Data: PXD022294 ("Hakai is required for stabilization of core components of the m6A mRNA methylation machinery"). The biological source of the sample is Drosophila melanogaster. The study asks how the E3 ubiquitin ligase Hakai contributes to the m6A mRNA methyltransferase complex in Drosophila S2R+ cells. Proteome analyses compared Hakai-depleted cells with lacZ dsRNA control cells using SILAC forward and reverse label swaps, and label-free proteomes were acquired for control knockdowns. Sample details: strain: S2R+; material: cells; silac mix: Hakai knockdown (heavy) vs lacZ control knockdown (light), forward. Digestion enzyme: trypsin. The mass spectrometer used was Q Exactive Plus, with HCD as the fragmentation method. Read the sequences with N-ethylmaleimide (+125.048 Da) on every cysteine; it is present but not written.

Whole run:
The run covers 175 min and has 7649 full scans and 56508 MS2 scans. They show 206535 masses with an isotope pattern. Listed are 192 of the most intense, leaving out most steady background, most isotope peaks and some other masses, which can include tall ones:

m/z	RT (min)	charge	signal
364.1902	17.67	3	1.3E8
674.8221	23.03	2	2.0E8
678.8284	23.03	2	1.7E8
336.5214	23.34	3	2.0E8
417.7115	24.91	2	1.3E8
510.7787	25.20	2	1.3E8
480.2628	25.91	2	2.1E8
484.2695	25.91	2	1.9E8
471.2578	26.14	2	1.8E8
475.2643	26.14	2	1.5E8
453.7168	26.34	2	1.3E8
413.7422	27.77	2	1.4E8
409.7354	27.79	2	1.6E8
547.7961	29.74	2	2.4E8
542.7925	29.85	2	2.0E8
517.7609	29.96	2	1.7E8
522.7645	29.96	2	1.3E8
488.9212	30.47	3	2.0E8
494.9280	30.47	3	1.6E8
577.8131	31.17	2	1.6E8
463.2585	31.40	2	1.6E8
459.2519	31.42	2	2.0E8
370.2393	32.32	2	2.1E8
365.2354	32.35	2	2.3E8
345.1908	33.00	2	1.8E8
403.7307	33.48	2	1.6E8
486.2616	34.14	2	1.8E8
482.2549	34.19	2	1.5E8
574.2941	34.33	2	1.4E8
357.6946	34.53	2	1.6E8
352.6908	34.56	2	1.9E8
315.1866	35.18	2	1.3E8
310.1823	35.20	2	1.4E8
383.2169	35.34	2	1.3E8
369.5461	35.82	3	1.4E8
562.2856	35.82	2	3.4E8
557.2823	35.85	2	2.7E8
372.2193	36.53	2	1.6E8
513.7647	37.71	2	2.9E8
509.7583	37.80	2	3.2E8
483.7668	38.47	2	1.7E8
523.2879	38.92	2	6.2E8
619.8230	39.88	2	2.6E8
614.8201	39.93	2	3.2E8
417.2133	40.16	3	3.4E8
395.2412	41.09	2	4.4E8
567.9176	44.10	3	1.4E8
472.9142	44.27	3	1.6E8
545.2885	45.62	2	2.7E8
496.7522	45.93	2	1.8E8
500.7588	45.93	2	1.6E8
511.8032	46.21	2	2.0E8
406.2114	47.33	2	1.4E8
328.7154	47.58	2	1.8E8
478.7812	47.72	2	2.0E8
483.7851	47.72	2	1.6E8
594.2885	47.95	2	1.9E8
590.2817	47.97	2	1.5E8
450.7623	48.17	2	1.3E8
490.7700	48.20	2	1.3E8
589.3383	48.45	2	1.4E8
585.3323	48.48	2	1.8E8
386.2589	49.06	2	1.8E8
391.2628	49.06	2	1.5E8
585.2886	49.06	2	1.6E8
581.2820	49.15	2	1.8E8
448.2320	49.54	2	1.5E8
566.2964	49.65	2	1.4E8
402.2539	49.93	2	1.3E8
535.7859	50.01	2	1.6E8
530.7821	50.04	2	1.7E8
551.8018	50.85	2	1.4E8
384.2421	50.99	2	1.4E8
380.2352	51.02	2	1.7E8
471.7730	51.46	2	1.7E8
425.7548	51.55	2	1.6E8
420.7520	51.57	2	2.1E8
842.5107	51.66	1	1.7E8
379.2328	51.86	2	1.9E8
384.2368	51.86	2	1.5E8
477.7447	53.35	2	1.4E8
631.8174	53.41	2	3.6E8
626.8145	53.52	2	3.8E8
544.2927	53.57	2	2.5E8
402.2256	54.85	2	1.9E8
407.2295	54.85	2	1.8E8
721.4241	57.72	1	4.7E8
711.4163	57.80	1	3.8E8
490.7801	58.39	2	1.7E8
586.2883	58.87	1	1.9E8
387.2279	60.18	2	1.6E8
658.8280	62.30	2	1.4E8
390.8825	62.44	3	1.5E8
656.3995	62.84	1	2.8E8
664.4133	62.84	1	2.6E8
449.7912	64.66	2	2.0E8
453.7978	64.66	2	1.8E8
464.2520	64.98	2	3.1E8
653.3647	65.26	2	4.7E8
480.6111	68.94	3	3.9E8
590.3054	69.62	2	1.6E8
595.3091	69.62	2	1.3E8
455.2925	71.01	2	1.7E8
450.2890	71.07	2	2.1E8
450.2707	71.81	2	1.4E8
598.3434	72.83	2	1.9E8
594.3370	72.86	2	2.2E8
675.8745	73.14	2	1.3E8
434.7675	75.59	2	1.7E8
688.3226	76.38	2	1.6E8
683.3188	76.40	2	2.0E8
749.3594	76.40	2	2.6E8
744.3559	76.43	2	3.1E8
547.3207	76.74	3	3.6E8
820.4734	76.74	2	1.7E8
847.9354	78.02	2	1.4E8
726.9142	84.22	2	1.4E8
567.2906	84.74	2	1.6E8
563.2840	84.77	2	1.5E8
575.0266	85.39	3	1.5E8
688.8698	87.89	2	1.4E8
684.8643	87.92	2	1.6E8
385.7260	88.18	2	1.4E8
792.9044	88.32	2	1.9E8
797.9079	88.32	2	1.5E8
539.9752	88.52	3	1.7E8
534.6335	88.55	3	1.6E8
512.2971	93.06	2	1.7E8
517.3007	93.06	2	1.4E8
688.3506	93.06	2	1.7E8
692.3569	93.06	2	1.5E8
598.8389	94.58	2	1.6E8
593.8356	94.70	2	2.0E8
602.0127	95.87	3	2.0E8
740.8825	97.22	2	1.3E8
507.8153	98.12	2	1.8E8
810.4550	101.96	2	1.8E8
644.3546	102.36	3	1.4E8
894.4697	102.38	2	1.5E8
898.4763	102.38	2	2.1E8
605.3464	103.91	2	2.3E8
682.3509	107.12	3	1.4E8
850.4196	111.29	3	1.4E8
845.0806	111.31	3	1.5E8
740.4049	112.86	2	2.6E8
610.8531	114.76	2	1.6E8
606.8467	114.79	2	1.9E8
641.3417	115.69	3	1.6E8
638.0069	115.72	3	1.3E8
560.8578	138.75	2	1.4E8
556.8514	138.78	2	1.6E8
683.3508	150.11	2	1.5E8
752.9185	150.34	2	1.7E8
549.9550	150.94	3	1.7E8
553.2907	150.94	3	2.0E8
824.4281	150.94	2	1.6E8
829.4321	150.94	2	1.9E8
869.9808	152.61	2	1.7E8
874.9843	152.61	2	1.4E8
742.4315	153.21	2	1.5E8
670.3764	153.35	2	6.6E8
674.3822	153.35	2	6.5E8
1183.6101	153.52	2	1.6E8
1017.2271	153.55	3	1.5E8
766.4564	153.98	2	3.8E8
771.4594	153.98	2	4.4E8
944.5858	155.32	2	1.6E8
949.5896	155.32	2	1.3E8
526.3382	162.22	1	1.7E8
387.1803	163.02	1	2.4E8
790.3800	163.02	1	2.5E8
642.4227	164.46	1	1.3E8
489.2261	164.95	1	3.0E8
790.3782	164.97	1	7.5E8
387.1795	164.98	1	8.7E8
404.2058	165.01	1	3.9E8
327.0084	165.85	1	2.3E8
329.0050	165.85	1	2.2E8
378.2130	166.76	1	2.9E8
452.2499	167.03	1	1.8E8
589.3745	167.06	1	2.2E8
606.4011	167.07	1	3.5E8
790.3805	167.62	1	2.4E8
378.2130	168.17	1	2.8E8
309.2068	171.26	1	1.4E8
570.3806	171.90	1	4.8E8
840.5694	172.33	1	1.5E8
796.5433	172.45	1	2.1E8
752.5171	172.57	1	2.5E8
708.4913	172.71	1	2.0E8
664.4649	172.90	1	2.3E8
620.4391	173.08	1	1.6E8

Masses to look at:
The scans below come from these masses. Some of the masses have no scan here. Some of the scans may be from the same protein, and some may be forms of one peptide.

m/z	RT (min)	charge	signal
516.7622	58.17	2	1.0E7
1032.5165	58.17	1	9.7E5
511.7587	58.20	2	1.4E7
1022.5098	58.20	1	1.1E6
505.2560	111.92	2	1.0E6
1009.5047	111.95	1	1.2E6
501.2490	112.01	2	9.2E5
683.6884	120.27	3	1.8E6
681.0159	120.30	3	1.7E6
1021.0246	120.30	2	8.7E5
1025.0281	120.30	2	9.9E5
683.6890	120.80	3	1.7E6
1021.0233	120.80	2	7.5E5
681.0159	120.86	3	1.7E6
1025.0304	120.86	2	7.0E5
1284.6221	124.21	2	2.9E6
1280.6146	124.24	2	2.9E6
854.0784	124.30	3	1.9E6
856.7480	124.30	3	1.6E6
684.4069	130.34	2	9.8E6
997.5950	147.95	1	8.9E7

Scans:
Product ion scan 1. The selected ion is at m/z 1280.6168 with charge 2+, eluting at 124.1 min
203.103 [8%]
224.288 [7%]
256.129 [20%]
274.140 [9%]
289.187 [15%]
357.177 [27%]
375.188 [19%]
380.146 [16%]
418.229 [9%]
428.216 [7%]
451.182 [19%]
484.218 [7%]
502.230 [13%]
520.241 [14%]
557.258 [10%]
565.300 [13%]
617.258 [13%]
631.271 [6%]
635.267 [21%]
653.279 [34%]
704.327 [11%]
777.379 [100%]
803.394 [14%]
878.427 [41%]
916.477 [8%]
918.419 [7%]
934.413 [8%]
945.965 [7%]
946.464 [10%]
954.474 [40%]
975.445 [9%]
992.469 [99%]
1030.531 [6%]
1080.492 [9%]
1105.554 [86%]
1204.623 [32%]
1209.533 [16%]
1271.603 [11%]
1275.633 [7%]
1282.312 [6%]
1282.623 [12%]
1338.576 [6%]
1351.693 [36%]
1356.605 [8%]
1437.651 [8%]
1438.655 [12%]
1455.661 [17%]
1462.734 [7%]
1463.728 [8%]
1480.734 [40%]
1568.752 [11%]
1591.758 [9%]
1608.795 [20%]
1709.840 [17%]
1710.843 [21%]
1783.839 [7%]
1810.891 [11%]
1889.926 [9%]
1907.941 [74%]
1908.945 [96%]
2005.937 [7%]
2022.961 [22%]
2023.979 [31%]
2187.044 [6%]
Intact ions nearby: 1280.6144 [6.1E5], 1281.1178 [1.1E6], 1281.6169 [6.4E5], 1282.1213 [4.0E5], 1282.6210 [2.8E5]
Peaks accounted for: {"b2": 203.103, "b3-H2O": 256.129, "b3": 274.140, "y3": 289.187, "b4-H2O": 357.177, "b4": 375.188, "int. TYD": 380.146, "y4": 418.229, "int. PTTQ": 428.216, "int. ATYD": 451.182, "b5-H2O": 520.241, "int. PTTQE": 557.258, "y5": 565.300, "int. PDFEAA": 631.271, "b6-H2O": 635.267, "b6": 653.279, "int. PTTQEF": 704.327, "y7": 777.379, "y8": 878.427, "b9-H2O": 934.413, "y17-NH3^2": 945.965, "y17-NH3^2 iso1": 946.464, "y17^2": 954.474, "y9-NH3": 975.445, "y9": 992.469, "b10": 1080.492, "y10": 1105.554, "y11": 1204.623, "b11": 1209.533, "precursor-H2O^2": 1271.603, "b12-H2O": 1338.576, "y12": 1351.693, "b12": 1356.605, "b13-H2O": 1437.651, "b13-H2O iso1": 1438.655, "b13": 1455.661, "y13-H2O": 1462.734, "y13-H2O iso1": 1463.728, "y13": 1480.734, "b14": 1568.752, "y14-NH3": 1591.758, "y14": 1608.795, "y15": 1709.840, "y15 iso1": 1710.843, "b16": 1783.839, "y16": 1810.891, "y17-H2O": 1889.926, "y17": 1907.941, "y17 iso1": 1908.945, "y18-NH3": 2005.937, "y18": 2022.961, "y18 iso1": 2023.979}
Ranked matches:
#1 TTATYDPTTQEFVINTPDFEAAK - 99%
Source protein: Acyl-coenzyme A oxidase (CG17544, Q95TH0)

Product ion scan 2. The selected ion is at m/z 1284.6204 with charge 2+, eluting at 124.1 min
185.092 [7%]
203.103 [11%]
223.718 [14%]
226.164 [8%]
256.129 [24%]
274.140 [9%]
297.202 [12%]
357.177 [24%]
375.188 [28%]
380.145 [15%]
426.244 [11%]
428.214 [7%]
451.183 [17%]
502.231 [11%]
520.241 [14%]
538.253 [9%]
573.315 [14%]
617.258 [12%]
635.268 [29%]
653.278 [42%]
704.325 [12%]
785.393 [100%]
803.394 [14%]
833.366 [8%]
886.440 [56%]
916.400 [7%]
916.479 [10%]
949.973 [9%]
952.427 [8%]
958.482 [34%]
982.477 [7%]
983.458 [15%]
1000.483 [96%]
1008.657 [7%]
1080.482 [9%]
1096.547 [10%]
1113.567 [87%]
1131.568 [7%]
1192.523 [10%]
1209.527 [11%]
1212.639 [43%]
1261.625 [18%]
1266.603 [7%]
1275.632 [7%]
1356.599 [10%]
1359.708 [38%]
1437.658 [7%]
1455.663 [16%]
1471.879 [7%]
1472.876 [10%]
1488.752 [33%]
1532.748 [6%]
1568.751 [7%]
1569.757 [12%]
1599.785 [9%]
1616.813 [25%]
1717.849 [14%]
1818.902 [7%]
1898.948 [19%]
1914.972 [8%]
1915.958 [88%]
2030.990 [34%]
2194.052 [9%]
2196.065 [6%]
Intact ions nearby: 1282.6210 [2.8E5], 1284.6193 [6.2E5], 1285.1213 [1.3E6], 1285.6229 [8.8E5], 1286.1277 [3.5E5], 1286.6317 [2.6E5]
Against scan 1, this peptide measures about 8.01 Da heavier. The peaks in common include scan 1's b3, b4, b6, b10, b11, b12, b13 and b14. Moved by the same mass: that scan's y3 to 297.202, y4 to 426.244, y5 to 573.315, y7 to 785.393, y8 to 886.440.
Peaks accounted for: {"b2-H2O": 185.092, "b2": 203.103, "y2": 226.164, "b3-H2O": 256.129, "b3": 274.140, "y3": 297.202, "b4-H2O": 357.177, "b4": 375.188, "int. TYD": 380.145, "y4": 426.244, "int. PTTQ": 428.214, "int. ATYD": 451.183, "b5-H2O": 520.241, "b5": 538.253, "y5": 573.315, "b6-H2O": 635.268, "b6": 653.278, "int. PTTQEF": 704.325, "y7": 785.393, "b8-H2O": 833.366, "y8": 886.440, "y17-NH3^2": 949.973, "b9": 952.427, "y17^2": 958.482, "y9-H2O": 982.477, "y9-NH3": 983.458, "y9": 1000.483, "b10": 1080.482, "y10-NH3": 1096.547, "y10": 1113.567, "b11": 1209.527, "y11": 1212.639, "b12": 1356.599, "y12": 1359.708, "b13-H2O": 1437.658, "b13": 1455.663, "y13": 1488.752, "b14": 1568.751, "b14 iso1": 1569.757, "y14-NH3": 1599.785, "y14": 1616.813, "y15": 1717.849, "y16": 1818.902, "y17": 1915.958, "y18": 2030.990, "y19": 2194.052}
Ranked matches:
#1 TTATYDPTTQEFVINTPDFEAAK[Label:13C(6)15N(2)] - 99%
Source protein: Acyl-coenzyme A oxidase (CG17544, Q95TH0)

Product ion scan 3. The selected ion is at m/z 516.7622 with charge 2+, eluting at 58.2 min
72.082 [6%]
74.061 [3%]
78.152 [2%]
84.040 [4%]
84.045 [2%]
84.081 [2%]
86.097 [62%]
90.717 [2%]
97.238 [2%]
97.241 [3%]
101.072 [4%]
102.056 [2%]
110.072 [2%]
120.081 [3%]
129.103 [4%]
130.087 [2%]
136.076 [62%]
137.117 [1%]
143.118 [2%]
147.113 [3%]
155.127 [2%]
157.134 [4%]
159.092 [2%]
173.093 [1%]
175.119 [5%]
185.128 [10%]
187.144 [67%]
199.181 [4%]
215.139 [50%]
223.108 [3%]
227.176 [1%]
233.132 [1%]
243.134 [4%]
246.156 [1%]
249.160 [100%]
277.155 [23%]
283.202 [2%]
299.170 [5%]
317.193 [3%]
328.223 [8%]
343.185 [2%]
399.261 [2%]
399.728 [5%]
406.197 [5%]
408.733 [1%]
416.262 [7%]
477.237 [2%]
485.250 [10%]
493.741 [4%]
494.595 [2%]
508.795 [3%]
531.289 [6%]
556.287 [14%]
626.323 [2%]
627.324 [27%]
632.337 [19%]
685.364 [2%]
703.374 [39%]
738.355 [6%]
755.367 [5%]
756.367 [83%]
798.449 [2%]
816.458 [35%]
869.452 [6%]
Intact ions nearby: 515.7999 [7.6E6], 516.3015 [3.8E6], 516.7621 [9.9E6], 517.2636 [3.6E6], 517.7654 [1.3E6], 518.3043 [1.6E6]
Peaks accounted for: {"Imm-E-H2O": 84.045, "Imm-L/I": 86.097, "Imm-E": 102.056, "Imm-Y": 136.076, "Imm-W": 159.092, "y1": 185.128, "int. IE-CO": 215.139, "int. IE": 243.134, "a2": 249.160, "b2": 277.155, "y2": 299.170, "b3": 406.197, "b4": 477.237, "y3": 485.250, "y4": 556.287, "y5": 627.324, "y6-H2O": 738.355, "y6": 756.367, "y7": 869.452}
Ranked matches:
#1 YIEAAWNR[Label:13C(6)15N(4)] - 99%
Source protein: Acyl-coenzyme A oxidase (CG17544, Q95TH0)

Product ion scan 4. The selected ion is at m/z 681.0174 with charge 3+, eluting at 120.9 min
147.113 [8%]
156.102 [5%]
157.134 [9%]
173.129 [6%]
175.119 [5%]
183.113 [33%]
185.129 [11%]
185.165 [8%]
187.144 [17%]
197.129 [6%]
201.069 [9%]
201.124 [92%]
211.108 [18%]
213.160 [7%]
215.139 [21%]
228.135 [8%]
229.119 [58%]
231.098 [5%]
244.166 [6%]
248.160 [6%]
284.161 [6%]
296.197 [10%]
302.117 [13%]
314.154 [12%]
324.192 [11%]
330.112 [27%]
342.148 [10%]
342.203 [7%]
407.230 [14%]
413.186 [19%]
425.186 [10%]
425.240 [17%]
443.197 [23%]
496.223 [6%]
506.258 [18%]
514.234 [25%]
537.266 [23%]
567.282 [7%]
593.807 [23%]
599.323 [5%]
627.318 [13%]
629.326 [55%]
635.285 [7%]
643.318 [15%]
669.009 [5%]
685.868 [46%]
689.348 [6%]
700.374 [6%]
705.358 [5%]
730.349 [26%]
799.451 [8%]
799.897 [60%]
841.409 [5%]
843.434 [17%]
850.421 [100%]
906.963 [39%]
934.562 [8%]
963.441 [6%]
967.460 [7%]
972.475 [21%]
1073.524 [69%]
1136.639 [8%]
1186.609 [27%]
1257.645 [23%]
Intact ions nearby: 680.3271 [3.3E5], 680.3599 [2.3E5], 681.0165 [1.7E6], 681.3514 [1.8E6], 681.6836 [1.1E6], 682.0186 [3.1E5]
Peaks accounted for: {"y1": 147.113, "int. LA-CO": 157.134, "int. LA": 185.129, "int. VI-CO": 185.165, "int. IT-CO": 187.144, "int. IT-H2O": 197.129, "a2": 201.124, "b2-H2O": 211.108, "int. VI": 213.160, "int. IT": 215.139, "b2": 229.119, "int. TE": 231.098, "y2": 248.160, "int. TC-CO": 302.117, "int. CL-CO": 314.154, "b3-H2O": 324.192, "int. TC": 330.112, "int. CL": 342.148, "b3": 342.203, "int. CLA": 413.186, "int. ITC-H2O": 425.186, "b4-H2O": 425.240, "int. ITC": 443.197, "y5": 506.258, "int. TCLA": 514.234, "y10^2": 537.266, "y15^3": 567.282, "y11^2": 593.807, "y12^2": 629.326, "y6": 643.318, "y13^2": 685.868, "y7": 730.349, "y14^2": 799.897, "y15-H2O^2": 841.409, "y8": 843.434, "y15^2": 850.421, "y16^2": 906.963, "y9": 972.475, "y10": 1073.524, "y11": 1186.609, "y12": 1257.645}
Ranked matches:
#1 EVITCLAITELSHGSNTK - 99%
Source protein: Acyl-coenzyme A oxidase (CG17544, Q95TH0)

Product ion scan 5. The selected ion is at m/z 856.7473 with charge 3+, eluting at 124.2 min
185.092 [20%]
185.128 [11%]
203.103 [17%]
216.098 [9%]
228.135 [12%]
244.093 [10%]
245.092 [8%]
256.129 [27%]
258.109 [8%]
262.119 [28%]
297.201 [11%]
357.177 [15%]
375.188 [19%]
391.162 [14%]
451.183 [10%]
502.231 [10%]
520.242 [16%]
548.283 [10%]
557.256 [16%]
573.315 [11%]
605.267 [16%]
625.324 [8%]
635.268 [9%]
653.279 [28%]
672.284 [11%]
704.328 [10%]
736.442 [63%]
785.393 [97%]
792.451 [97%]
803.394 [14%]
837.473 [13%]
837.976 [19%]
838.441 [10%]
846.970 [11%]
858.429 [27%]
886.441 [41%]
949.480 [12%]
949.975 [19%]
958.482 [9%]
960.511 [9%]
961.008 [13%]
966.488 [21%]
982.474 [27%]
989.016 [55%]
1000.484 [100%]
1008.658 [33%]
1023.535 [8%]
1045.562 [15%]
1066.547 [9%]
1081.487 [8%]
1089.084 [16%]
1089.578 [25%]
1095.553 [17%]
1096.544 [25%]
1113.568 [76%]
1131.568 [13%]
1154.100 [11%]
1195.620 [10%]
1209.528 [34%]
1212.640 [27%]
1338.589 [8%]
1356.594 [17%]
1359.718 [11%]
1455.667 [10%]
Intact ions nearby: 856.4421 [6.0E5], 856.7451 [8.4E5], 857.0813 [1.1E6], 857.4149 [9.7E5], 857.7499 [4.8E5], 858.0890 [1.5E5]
The same neutral mass as scan 2, in a different charge state and at about the same time. The peaks in common include that scan's y3, y5, y7, y8, y9, y10, y11 and y17^2.
Peaks accounted for: {"b2-H2O": 185.092, "b2": 203.103, "int. NT": 216.098, "int. IN": 228.135, "b3-H2O": 256.129, "int. QE": 258.109, "y3": 297.201, "b4-H2O": 357.177, "b4": 375.188, "int. ATYD": 451.183, "b5-H2O": 520.242, "y10-H2O^2": 548.283, "int. PTTQE": 557.256, "y5": 573.315, "b6-H2O": 635.268, "b6": 653.279, "int. PTTQEF": 704.328, "y7": 785.393, "y8": 886.441, "y17-H2O^2": 949.480, "y17-NH3^2": 949.975, "y17^2": 958.482, "y9-H2O": 982.474, "y9": 1000.484, "y10-H2O": 1095.553, "y10-NH3": 1096.544, "y10": 1113.568, "y11-NH3": 1195.620, "b11": 1209.528, "y11": 1212.640, "b12-H2O": 1338.589, "b12": 1356.594, "b13": 1455.667}
Ranked matches:
#1 TTATYDPTTQEFVINTPDFEAAK[Label:13C(6)15N(2)] - 99%
Source protein: Acyl-coenzyme A oxidase (CG17544, Q95TH0)

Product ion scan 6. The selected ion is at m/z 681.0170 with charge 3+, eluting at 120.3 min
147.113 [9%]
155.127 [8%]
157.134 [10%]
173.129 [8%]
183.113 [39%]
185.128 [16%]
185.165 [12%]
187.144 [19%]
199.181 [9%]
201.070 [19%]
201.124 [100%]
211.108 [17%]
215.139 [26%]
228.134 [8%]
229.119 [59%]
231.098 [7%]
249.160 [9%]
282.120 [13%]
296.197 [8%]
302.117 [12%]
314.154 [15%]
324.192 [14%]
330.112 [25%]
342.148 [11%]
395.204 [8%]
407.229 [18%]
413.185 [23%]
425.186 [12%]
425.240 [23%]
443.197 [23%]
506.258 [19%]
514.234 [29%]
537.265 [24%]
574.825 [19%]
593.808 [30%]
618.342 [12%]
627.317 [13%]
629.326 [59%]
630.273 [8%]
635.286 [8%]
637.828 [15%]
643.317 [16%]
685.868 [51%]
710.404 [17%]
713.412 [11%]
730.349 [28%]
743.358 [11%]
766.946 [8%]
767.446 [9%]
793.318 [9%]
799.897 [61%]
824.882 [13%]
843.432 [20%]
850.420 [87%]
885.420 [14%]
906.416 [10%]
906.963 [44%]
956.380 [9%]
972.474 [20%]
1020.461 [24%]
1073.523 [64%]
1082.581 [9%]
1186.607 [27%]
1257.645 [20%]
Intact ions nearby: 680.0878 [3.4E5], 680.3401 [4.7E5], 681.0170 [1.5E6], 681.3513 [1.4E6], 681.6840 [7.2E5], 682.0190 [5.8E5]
Same precursor as scan 4. Shared peaks include that scan's y11, y11^2, y12, y12^2, y13^2, y14^2, y15^2 and y16^2.
Peaks accounted for: {"y1": 147.113, "int. LA-CO": 157.134, "int. LA": 185.128, "int. IT-CO": 187.144, "a2": 201.124, "b2-H2O": 211.108, "int. IT": 215.139, "b2": 229.119, "int. TE": 231.098, "int. SHG": 282.120, "int. TC-CO": 302.117, "int. CL-CO": 314.154, "b3-H2O": 324.192, "int. TC": 330.112, "int. CL": 342.148, "int. LSHG": 395.204, "int. CLA": 413.185, "int. ITC-H2O": 425.186, "b4-H2O": 425.240, "int. ITC": 443.197, "y5": 506.258, "int. TCLA": 514.234, "y10^2": 537.265, "y11^2": 593.808, "y12^2": 629.326, "y6": 643.317, "y13^2": 685.868, "y7": 730.349, "y14^2": 799.897, "y8": 843.432, "y15^2": 850.420, "y16^2": 906.963, "y9": 972.474, "y10": 1073.523, "y11": 1186.607, "y12": 1257.645}
Ranked matches:
#1 EVITCLAITELSHGSNTK - 99%
Source protein: Acyl-coenzyme A oxidase (CG17544, Q95TH0)

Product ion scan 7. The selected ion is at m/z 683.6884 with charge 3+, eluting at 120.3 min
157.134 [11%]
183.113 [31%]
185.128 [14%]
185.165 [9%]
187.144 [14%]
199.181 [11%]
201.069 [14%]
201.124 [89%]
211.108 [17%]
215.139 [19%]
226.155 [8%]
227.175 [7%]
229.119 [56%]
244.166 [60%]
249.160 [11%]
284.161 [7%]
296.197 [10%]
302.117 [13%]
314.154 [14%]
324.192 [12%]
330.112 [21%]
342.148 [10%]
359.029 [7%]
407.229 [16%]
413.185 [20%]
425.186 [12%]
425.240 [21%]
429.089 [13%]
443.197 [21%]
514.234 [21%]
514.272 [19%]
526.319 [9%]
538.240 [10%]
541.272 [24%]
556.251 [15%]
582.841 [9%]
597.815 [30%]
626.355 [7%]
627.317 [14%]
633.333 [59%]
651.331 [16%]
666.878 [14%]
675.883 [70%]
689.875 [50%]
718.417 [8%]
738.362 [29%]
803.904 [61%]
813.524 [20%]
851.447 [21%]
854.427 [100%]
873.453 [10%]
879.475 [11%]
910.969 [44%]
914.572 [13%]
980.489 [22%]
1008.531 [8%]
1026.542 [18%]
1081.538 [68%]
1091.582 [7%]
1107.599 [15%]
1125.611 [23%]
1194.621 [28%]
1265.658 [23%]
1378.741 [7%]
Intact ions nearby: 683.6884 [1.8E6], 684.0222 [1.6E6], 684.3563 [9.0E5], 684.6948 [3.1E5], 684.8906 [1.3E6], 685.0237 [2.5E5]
Against scan 4, the neutral mass is about 8.01 Da heavier. Recurring here: that scan's b2. Shifted by that mass: scan 4's y5 to 514.272, y6 to 651.331, y7 to 738.362, y8 to 851.447, y9 to 980.489.
Peaks accounted for: {"int. LA-CO": 157.134, "int. LA": 185.128, "int. IT-CO": 187.144, "a2": 201.124, "b2-H2O": 211.108, "int. IT": 215.139, "b2": 229.119, "int. TC-CO": 302.117, "int. CL-CO": 314.154, "b3-H2O": 324.192, "int. TC": 330.112, "int. CL": 342.148, "int. CLA": 413.185, "int. ITC-H2O": 425.186, "b4-H2O": 425.240, "int. ITC": 443.197, "int. TCLA": 514.234, "y5": 514.272, "y10^2": 541.272, "y11^2": 597.815, "y12^2": 633.333, "y6": 651.331, "y13^2": 689.875, "y7": 738.362, "y14^2": 803.904, "y8": 851.447, "y15^2": 854.427, "y16^2": 910.969, "y9": 980.489, "y10": 1081.538, "y11": 1194.621, "y12": 1265.658, "y13": 1378.741}
Ranked matches:
#1 EVITCLAITELSHGSNTK[Label:13C(6)15N(2)] - 99%
Source protein: Acyl-coenzyme A oxidase (CG17544, Q95TH0)

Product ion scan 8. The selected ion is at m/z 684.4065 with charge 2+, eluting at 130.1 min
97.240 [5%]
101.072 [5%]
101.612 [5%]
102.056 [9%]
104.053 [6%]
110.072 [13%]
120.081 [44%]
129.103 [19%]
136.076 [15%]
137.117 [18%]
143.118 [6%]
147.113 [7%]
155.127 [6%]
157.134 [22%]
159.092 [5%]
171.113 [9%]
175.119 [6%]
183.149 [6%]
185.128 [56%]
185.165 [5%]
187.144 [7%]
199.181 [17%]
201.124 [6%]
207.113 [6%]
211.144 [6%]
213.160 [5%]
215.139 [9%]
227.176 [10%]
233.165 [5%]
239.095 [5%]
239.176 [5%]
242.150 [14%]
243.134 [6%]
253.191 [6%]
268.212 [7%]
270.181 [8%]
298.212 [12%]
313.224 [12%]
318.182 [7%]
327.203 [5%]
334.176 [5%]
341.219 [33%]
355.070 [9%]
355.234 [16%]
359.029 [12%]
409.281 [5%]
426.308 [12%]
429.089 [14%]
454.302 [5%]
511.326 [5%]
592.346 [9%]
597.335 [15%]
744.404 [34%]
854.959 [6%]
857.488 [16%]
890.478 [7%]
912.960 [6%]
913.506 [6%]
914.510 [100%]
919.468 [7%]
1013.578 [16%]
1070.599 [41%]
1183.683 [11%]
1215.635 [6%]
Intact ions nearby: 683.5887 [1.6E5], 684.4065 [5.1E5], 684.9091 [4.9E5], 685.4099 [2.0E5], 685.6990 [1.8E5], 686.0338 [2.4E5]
Peaks accounted for: {"Imm-F": 120.081, "int. LG-CO": 143.118, "a2": 157.134, "int. LG": 171.113, "b2": 185.128, "int. ALG": 242.150, "int. LGV": 270.181, "b3": 298.212, "int. GLF": 318.182, "int. LGVG": 327.203, "int. ALGV": 341.219, "b4": 355.234, "a5": 426.308, "b5": 454.302, "b6": 511.326, "y11^2": 592.346, "y5": 597.335, "y6": 744.404, "y7": 857.488, "y8": 914.510, "y9": 1013.578, "b11": 1070.599, "b12": 1183.683}
Ranked matches:
#1 IALGVGLFNNAIR[Label:13C(6)15N(4)] - 99%
Source protein: Acyl-coenzyme A oxidase (CG17544, Q95TH0)

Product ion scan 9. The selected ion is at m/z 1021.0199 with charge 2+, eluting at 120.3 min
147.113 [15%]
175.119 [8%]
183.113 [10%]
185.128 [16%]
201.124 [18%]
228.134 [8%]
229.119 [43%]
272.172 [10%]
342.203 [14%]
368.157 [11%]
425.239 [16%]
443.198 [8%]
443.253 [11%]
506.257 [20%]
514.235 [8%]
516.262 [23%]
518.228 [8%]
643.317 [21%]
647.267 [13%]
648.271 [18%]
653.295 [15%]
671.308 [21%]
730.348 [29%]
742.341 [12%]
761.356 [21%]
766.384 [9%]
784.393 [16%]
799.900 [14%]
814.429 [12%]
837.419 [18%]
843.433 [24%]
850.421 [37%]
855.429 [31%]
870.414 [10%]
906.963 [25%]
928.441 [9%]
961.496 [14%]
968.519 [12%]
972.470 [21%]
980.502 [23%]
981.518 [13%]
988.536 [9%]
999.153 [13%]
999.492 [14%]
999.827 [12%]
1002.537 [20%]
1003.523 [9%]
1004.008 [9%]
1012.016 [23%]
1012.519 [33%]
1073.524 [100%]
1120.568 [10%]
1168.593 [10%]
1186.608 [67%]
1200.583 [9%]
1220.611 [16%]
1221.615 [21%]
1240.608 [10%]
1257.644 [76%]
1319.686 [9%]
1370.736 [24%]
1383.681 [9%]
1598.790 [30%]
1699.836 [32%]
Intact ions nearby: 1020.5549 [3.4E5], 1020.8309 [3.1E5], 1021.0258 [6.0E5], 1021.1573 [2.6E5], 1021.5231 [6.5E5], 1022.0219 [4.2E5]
Same neutral mass as scan 6, in a different charge state and at about the same time. Recurring here: that scan's y8, y9, y10, y11, y12, y14^2, y15^2 and y16^2.
Peaks accounted for: {"y1": 147.113, "int. LA": 185.128, "a2": 201.124, "b2": 229.119, "b3": 342.203, "b4-H2O": 425.239, "int. ITC": 443.198, "b4": 443.253, "y5": 506.257, "int. TCLA": 514.235, "y6": 643.317, "b5-H2O": 653.295, "b5": 671.308, "y7": 730.348, "b6-H2O": 766.384, "b6": 784.393, "y14^2": 799.900, "b7-H2O": 837.419, "y8": 843.433, "y15^2": 850.421, "b7": 855.429, "y16^2": 906.963, "b8": 968.519, "y9": 972.470, "precursor-H2O^2": 1012.016, "precursor-H2O^2 iso1": 1012.519, "y10": 1073.524, "y11-H2O": 1168.593, "y11": 1186.608, "y12-NH3": 1240.608, "y12": 1257.644, "y13": 1370.736, "y14": 1598.790, "y15": 1699.836}
Ranked matches:
#1 EVITCLAITELSHGSNTK - 99%
Source protein: Acyl-coenzyme A oxidase (CG17544, Q95TH0)

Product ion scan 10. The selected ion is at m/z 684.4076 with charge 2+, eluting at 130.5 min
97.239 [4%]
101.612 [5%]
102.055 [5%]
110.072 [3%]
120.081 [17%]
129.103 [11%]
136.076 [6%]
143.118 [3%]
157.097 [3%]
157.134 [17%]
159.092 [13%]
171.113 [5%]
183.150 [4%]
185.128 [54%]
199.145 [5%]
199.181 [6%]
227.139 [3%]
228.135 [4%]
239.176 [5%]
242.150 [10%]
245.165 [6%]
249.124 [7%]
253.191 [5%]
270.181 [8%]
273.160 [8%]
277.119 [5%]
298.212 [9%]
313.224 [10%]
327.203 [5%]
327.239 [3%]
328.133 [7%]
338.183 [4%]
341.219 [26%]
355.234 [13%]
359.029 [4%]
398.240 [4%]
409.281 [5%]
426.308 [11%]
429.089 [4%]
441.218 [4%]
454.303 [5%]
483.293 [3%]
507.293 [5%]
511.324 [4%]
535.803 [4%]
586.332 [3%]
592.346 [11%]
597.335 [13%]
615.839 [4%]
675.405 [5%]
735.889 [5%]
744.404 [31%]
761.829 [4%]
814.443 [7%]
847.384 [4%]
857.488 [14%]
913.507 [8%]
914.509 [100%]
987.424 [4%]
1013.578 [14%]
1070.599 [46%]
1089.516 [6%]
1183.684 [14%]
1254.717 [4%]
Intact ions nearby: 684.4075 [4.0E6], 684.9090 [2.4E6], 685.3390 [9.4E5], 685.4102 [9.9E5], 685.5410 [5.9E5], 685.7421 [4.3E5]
The same precursor as scan 8 and at about the same time. Shared peaks include scan 8's b11, b12, y5, y6, y7, y8, y9 and y11^2.
Peaks accounted for: {"Imm-F": 120.081, "int. GV-CO": 129.103, "int. LG-CO": 143.118, "int. GV": 157.097, "a2": 157.134, "int. LG": 171.113, "b2": 185.128, "int. ALG": 242.150, "int. LGV": 270.181, "b3": 298.212, "int. LGVG": 327.203, "a4": 327.239, "int. ALGV": 341.219, "b4": 355.234, "a5": 426.308, "b5": 454.303, "y4": 483.293, "y9^2": 507.293, "b6": 511.324, "y10^2": 535.803, "y11^2": 592.346, "y5": 597.335, "precursor-H2O^2": 675.405, "y6": 744.404, "y7": 857.488, "y8": 914.509, "y9": 1013.578, "b11": 1070.599, "b12": 1183.684, "y12": 1254.717}
Ranked matches:
#1 IALGVGLFNNAIR[Label:13C(6)15N(4)] - 99%
Source protein: Acyl-coenzyme A oxidase (CG17544, Q95TH0)

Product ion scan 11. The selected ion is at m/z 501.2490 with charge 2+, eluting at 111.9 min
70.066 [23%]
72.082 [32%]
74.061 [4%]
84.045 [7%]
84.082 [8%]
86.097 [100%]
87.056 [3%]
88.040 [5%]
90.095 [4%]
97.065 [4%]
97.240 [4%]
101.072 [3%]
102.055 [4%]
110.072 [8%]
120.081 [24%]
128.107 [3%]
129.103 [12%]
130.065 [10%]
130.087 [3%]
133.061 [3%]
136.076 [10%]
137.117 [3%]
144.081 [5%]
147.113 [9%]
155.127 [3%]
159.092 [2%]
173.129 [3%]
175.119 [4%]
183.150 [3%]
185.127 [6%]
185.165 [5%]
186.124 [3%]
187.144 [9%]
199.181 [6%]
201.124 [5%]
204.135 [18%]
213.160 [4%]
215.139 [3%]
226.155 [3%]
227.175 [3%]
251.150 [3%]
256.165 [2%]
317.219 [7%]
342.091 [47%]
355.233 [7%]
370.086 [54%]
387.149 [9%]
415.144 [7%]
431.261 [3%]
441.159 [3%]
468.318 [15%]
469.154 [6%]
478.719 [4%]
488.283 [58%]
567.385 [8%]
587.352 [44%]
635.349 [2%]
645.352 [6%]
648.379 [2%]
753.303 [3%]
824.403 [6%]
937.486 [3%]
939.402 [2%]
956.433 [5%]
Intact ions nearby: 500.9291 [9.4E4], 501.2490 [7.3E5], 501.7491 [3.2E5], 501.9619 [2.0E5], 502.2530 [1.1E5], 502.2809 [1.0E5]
Peaks accounted for: {"Imm-V": 72.082, "Imm-K-NH3": 84.082, "Imm-L/I": 86.097, "Imm-N": 87.056, "y1-H2O": 129.103, "y1-NH3": 130.087, "y1": 147.113, "Imm-W": 159.092, "y2-H2O": 186.124, "y2": 204.135, "y3": 317.219, "a2": 387.149, "b2": 415.144, "y4": 431.261, "y5": 488.283, "y6": 587.352}
Ranked matches:
#1 CWVGNLGK - 99%
Source protein: Acyl-coenzyme A oxidase (CG17544, Q95TH0)

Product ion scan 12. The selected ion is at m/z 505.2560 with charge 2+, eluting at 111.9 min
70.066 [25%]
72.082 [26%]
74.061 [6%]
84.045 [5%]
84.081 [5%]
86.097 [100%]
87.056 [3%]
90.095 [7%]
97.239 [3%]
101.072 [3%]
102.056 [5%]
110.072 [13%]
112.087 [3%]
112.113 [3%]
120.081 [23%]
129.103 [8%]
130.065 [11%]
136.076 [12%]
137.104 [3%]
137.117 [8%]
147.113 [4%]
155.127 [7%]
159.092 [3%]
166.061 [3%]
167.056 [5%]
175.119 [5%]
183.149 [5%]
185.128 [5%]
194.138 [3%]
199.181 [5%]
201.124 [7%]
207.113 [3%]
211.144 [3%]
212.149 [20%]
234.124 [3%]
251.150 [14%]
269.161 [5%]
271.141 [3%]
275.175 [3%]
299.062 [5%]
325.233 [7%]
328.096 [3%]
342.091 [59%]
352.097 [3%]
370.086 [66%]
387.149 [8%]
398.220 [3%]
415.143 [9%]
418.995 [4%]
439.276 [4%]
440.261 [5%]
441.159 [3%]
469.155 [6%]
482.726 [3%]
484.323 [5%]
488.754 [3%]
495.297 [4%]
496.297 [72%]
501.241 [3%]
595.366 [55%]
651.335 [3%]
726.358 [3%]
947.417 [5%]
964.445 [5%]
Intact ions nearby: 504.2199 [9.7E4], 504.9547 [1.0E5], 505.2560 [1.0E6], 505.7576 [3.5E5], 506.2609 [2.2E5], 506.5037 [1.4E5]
Relative to scan 11, this peptide measures about 8.01 Da heavier. Shared peaks include that scan's b2. Shifted by that mass: scan 11's y1 to 155.127, y2 to 212.149, y3 to 325.233, y4 to 439.276, y5 to 496.297.
Peaks accounted for: {"Imm-V": 72.082, "Imm-L/I": 86.097, "Imm-N": 87.056, "y1-H2O": 137.117, "y1": 155.127, "Imm-W": 159.092, "y2-H2O": 194.138, "y2": 212.149, "int. VGN": 271.141, "y3": 325.233, "a2": 387.149, "b2": 415.143, "y4": 439.276, "y5": 496.297, "y6": 595.366}
Ranked matches:
#1 CWVGNLGK[Label:13C(6)15N(2)] - 99%
Source protein: Acyl-coenzyme A oxidase (CG17544, Q95TH0)

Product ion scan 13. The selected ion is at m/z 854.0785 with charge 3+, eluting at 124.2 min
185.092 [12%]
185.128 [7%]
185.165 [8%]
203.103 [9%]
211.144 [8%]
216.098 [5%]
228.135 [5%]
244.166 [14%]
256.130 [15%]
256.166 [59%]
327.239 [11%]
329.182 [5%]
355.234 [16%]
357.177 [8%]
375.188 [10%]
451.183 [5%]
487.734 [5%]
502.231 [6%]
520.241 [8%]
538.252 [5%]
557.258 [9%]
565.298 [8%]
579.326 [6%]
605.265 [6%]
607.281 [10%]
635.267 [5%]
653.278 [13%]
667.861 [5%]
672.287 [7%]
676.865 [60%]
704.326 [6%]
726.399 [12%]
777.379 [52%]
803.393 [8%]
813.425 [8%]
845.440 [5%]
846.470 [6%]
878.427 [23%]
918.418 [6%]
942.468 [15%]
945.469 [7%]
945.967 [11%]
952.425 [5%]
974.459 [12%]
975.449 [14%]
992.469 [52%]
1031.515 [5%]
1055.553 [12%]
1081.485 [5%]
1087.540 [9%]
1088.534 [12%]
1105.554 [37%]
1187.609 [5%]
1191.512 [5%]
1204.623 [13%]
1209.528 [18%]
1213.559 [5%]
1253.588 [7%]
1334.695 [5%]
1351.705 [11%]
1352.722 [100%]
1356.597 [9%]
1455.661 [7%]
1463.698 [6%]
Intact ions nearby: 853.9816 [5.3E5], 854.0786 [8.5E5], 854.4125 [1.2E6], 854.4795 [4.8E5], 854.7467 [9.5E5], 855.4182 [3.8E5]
Same neutral mass as scan 1, at another charge and at about the same time. Recurring here: that scan's b12, b13, y5, y7, y8, y9, y10 and y11.
Peaks accounted for: {"b2-H2O": 185.092, "b2": 203.103, "int. NT": 216.098, "int. IN": 228.135, "b3-H2O": 256.130, "int. INT": 329.182, "b4-H2O": 357.177, "b4": 375.188, "int. ATYD": 451.183, "y9-H2O^2": 487.734, "b5-H2O": 520.241, "b5": 538.252, "int. PTTQE": 557.258, "y5": 565.298, "b6-H2O": 635.267, "b6": 653.278, "int. PTTQEF": 704.326, "y7": 777.379, "y8": 878.427, "y17-H2O^2": 945.469, "y17-NH3^2": 945.967, "b9": 952.425, "y9-H2O": 974.459, "y9-NH3": 975.449, "y9": 992.469, "y10-H2O": 1087.540, "y10-NH3": 1088.534, "y10": 1105.554, "b11-H2O": 1191.512, "y11": 1204.623, "b11": 1209.528, "b12": 1356.597, "b13": 1455.661, "y13-NH3": 1463.698}
Ranked matches:
#1 TTATYDPTTQEFVINTPDFEAAK - 99%
Source protein: Acyl-coenzyme A oxidase (CG17544, Q95TH0)

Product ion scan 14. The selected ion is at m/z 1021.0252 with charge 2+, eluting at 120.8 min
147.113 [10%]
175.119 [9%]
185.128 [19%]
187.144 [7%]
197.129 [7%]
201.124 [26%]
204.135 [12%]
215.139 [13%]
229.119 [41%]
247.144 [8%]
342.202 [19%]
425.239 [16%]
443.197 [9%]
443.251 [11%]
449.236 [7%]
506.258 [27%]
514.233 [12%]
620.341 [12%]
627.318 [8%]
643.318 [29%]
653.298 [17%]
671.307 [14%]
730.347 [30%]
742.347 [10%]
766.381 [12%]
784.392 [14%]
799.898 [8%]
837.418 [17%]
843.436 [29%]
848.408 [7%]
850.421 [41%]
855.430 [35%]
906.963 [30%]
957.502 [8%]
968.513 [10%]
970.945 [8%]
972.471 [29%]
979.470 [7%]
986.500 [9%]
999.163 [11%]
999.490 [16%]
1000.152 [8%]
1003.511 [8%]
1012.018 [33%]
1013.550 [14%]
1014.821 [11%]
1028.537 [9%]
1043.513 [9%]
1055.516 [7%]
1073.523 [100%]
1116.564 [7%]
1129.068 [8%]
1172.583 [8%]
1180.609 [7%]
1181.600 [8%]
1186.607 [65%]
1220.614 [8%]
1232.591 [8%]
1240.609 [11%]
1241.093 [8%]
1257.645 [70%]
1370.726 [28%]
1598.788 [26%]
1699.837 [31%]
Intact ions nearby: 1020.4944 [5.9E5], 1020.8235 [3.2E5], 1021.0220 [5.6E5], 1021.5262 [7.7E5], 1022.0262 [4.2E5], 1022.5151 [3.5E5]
Same neutral mass as scan 4, at another charge and at about the same time. Shared peaks include that scan's y8, y9, y10, y11, y12, y14^2, y15^2 and y16^2.
Peaks accounted for: {"y1": 147.113, "int. LA": 185.128, "int. IT-CO": 187.144, "int. IT-H2O": 197.129, "a2": 201.124, "int. IT": 215.139, "b2": 229.119, "b3": 342.202, "b4-H2O": 425.239, "int. ITC": 443.197, "b4": 443.251, "y4": 449.236, "y5": 506.258, "int. TCLA": 514.233, "y6": 643.318, "b5-H2O": 653.298, "b5": 671.307, "y7": 730.347, "b6-H2O": 766.381, "b6": 784.392, "y14^2": 799.898, "b7-H2O": 837.418, "y8": 843.436, "y15^2": 850.421, "b7": 855.430, "y16^2": 906.963, "b8": 968.513, "y9": 972.471, "precursor-H2O^2": 1012.018, "y10-H2O": 1055.516, "y10": 1073.523, "y11": 1186.607, "y12-NH3": 1240.609, "y12": 1257.645, "y13": 1370.726, "y14": 1598.788, "y15": 1699.837}
Ranked matches:
#1 EVITCLAITELSHGSNTK - 99%
Source protein: Acyl-coenzyme A oxidase (CG17544, Q95TH0)

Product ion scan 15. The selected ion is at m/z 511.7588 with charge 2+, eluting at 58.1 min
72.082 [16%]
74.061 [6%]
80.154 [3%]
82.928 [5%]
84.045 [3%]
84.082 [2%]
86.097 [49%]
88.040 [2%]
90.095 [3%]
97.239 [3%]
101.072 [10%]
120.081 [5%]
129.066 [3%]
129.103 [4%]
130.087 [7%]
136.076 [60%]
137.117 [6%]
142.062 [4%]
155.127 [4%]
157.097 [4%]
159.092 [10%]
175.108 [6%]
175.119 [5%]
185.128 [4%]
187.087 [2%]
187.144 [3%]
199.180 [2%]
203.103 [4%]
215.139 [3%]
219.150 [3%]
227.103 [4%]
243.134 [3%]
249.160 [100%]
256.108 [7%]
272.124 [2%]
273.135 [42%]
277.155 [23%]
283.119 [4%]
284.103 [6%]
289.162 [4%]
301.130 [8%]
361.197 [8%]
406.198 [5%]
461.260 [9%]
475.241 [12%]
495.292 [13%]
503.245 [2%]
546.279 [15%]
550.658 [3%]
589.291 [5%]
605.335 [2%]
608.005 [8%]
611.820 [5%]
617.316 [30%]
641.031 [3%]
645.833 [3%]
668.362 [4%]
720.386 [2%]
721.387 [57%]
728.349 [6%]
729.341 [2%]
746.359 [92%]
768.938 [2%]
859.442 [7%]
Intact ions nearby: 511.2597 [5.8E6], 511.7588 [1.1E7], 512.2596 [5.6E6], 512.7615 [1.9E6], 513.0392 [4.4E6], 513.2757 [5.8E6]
Compared with scan 3, the neutral mass is about 10.01 Da lighter. The peaks in common include that scan's b2 and b3. Moved by the same mass: that scan's y1 to 175.119, y2 to 289.162, y3 to 475.241, y4 to 546.279, y5 to 617.316.
Peaks accounted for: {"Imm-E-H2O": 84.045, "Imm-L/I": 86.097, "Imm-Y": 136.076, "Imm-W": 159.092, "y1": 175.119, "int. IE-CO": 215.139, "int. IE": 243.134, "a2": 249.160, "int. EAA": 272.124, "int. WN-CO": 273.135, "b2": 277.155, "y2": 289.162, "int. WN": 301.130, "b3": 406.198, "y3": 475.241, "precursor-NH3^2": 503.245, "y4": 546.279, "y5": 617.316, "y6-H2O": 728.349, "y6": 746.359, "y7": 859.442}
Ranked matches:
#1 YIEAAWNR - 99%
Source protein: Acyl-coenzyme A oxidase (CG17544, Q95TH0)

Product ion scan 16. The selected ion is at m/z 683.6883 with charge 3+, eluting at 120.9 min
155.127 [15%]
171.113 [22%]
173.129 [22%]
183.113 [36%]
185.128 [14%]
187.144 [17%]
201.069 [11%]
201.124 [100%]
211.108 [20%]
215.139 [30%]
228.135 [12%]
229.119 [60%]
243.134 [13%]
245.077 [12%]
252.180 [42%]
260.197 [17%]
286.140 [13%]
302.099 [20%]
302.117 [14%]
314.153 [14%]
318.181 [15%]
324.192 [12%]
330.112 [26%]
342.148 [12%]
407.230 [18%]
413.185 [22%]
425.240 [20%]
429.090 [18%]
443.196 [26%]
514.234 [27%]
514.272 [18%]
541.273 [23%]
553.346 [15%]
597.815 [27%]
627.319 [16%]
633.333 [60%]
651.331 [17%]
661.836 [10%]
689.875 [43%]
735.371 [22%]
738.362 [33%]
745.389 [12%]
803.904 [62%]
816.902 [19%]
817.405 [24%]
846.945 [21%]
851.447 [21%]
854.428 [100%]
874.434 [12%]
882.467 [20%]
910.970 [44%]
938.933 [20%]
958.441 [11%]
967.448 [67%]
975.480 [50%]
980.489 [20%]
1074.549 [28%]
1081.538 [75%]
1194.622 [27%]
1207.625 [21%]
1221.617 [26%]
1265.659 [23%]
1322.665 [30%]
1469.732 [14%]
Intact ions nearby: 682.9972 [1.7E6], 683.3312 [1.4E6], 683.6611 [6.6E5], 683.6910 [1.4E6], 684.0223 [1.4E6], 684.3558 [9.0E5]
Same precursor as scan 7. The peaks in common include that scan's y11, y11^2, y12, y12^2, y13^2, y14^2, y15^2 and y16^2.
Peaks accounted for: {"y1": 155.127, "int. LA": 185.128, "int. IT-CO": 187.144, "a2": 201.124, "b2-H2O": 211.108, "int. IT": 215.139, "b2": 229.119, "int. EL": 243.134, "int. TC-CO": 302.117, "int. CL-CO": 314.153, "b3-H2O": 324.192, "int. TC": 330.112, "int. CL": 342.148, "int. CLA": 413.185, "b4-H2O": 425.240, "int. ITC": 443.196, "int. TCLA": 514.234, "y5": 514.272, "y10^2": 541.273, "y11^2": 597.815, "y12^2": 633.333, "y6": 651.331, "y13^2": 689.875, "y7": 738.362, "y14^2": 803.904, "y8": 851.447, "y15^2": 854.428, "y16^2": 910.970, "y9": 980.489, "y10": 1081.538, "y11": 1194.622, "y12": 1265.659}
Ranked matches:
#1 EVITCLAITELSHGSNTK[Label:13C(6)15N(2)] - 99%
Source protein: Acyl-coenzyme A oxidase (CG17544, Q95TH0)

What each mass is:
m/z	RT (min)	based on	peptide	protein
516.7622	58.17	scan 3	YIEAAWNR[Label:13C(6)15N(4)]	Acyl-coenzyme A oxidase (Q95TH0)
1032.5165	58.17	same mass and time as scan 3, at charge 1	YIEAAWNR[Label:13C(6)15N(4)]	Acyl-coenzyme A oxidase (Q95TH0)
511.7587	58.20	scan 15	YIEAAWNR	Acyl-coenzyme A oxidase (Q95TH0)
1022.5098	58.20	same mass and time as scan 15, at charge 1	YIEAAWNR	Acyl-coenzyme A oxidase (Q95TH0)
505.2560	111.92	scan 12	CWVGNLGK[Label:13C(6)15N(2)]	Acyl-coenzyme A oxidase (Q95TH0)
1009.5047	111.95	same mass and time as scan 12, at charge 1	CWVGNLGK[Label:13C(6)15N(2)]	Acyl-coenzyme A oxidase (Q95TH0)
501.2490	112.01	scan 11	CWVGNLGK	Acyl-coenzyme A oxidase (Q95TH0)
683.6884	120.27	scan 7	EVITCLAITELSHGSNTK[Label:13C(6)15N(2)]	Acyl-coenzyme A oxidase (Q95TH0)
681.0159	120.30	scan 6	EVITCLAITELSHGSNTK	Acyl-coenzyme A oxidase (Q95TH0)
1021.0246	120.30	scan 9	EVITCLAITELSHGSNTK	Acyl-coenzyme A oxidase (Q95TH0)
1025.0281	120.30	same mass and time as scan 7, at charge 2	EVITCLAITELSHGSNTK[Label:13C(6)15N(2)]	Acyl-coenzyme A oxidase (Q95TH0)
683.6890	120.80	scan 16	EVITCLAITELSHGSNTK[Label:13C(6)15N(2)]	Acyl-coenzyme A oxidase (Q95TH0)
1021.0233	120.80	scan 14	EVITCLAITELSHGSNTK	Acyl-coenzyme A oxidase (Q95TH0)
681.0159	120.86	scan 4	EVITCLAITELSHGSNTK	Acyl-coenzyme A oxidase (Q95TH0)
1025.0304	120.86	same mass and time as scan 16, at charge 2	EVITCLAITELSHGSNTK[Label:13C(6)15N(2)]	Acyl-coenzyme A oxidase (Q95TH0)
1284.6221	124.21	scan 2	TTATYDPTTQEFVINTPDFEAAK[Label:13C(6)15N(2)]	Acyl-coenzyme A oxidase (Q95TH0)
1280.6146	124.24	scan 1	TTATYDPTTQEFVINTPDFEAAK	Acyl-coenzyme A oxidase (Q95TH0)
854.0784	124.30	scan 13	TTATYDPTTQEFVINTPDFEAAK	Acyl-coenzyme A oxidase (Q95TH0)
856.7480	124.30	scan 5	TTATYDPTTQEFVINTPDFEAAK[Label:13C(6)15N(2)]	Acyl-coenzyme A oxidase (Q95TH0)
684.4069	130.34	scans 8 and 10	IALGVGLFNNAIR[Label:13C(6)15N(4)]	Acyl-coenzyme A oxidase (Q95TH0)
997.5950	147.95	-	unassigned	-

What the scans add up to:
- Scans 1, 2, 3, 4, 5, 6, 7, 8, 9, 10, 11, 12, 13, 14, 15 and 16: 5 peptides of Acyl-coenzyme A oxidase (CG17544, Q95TH0). These scans cover residues 121-133, 143-168 and 172-202 of its 693 residues.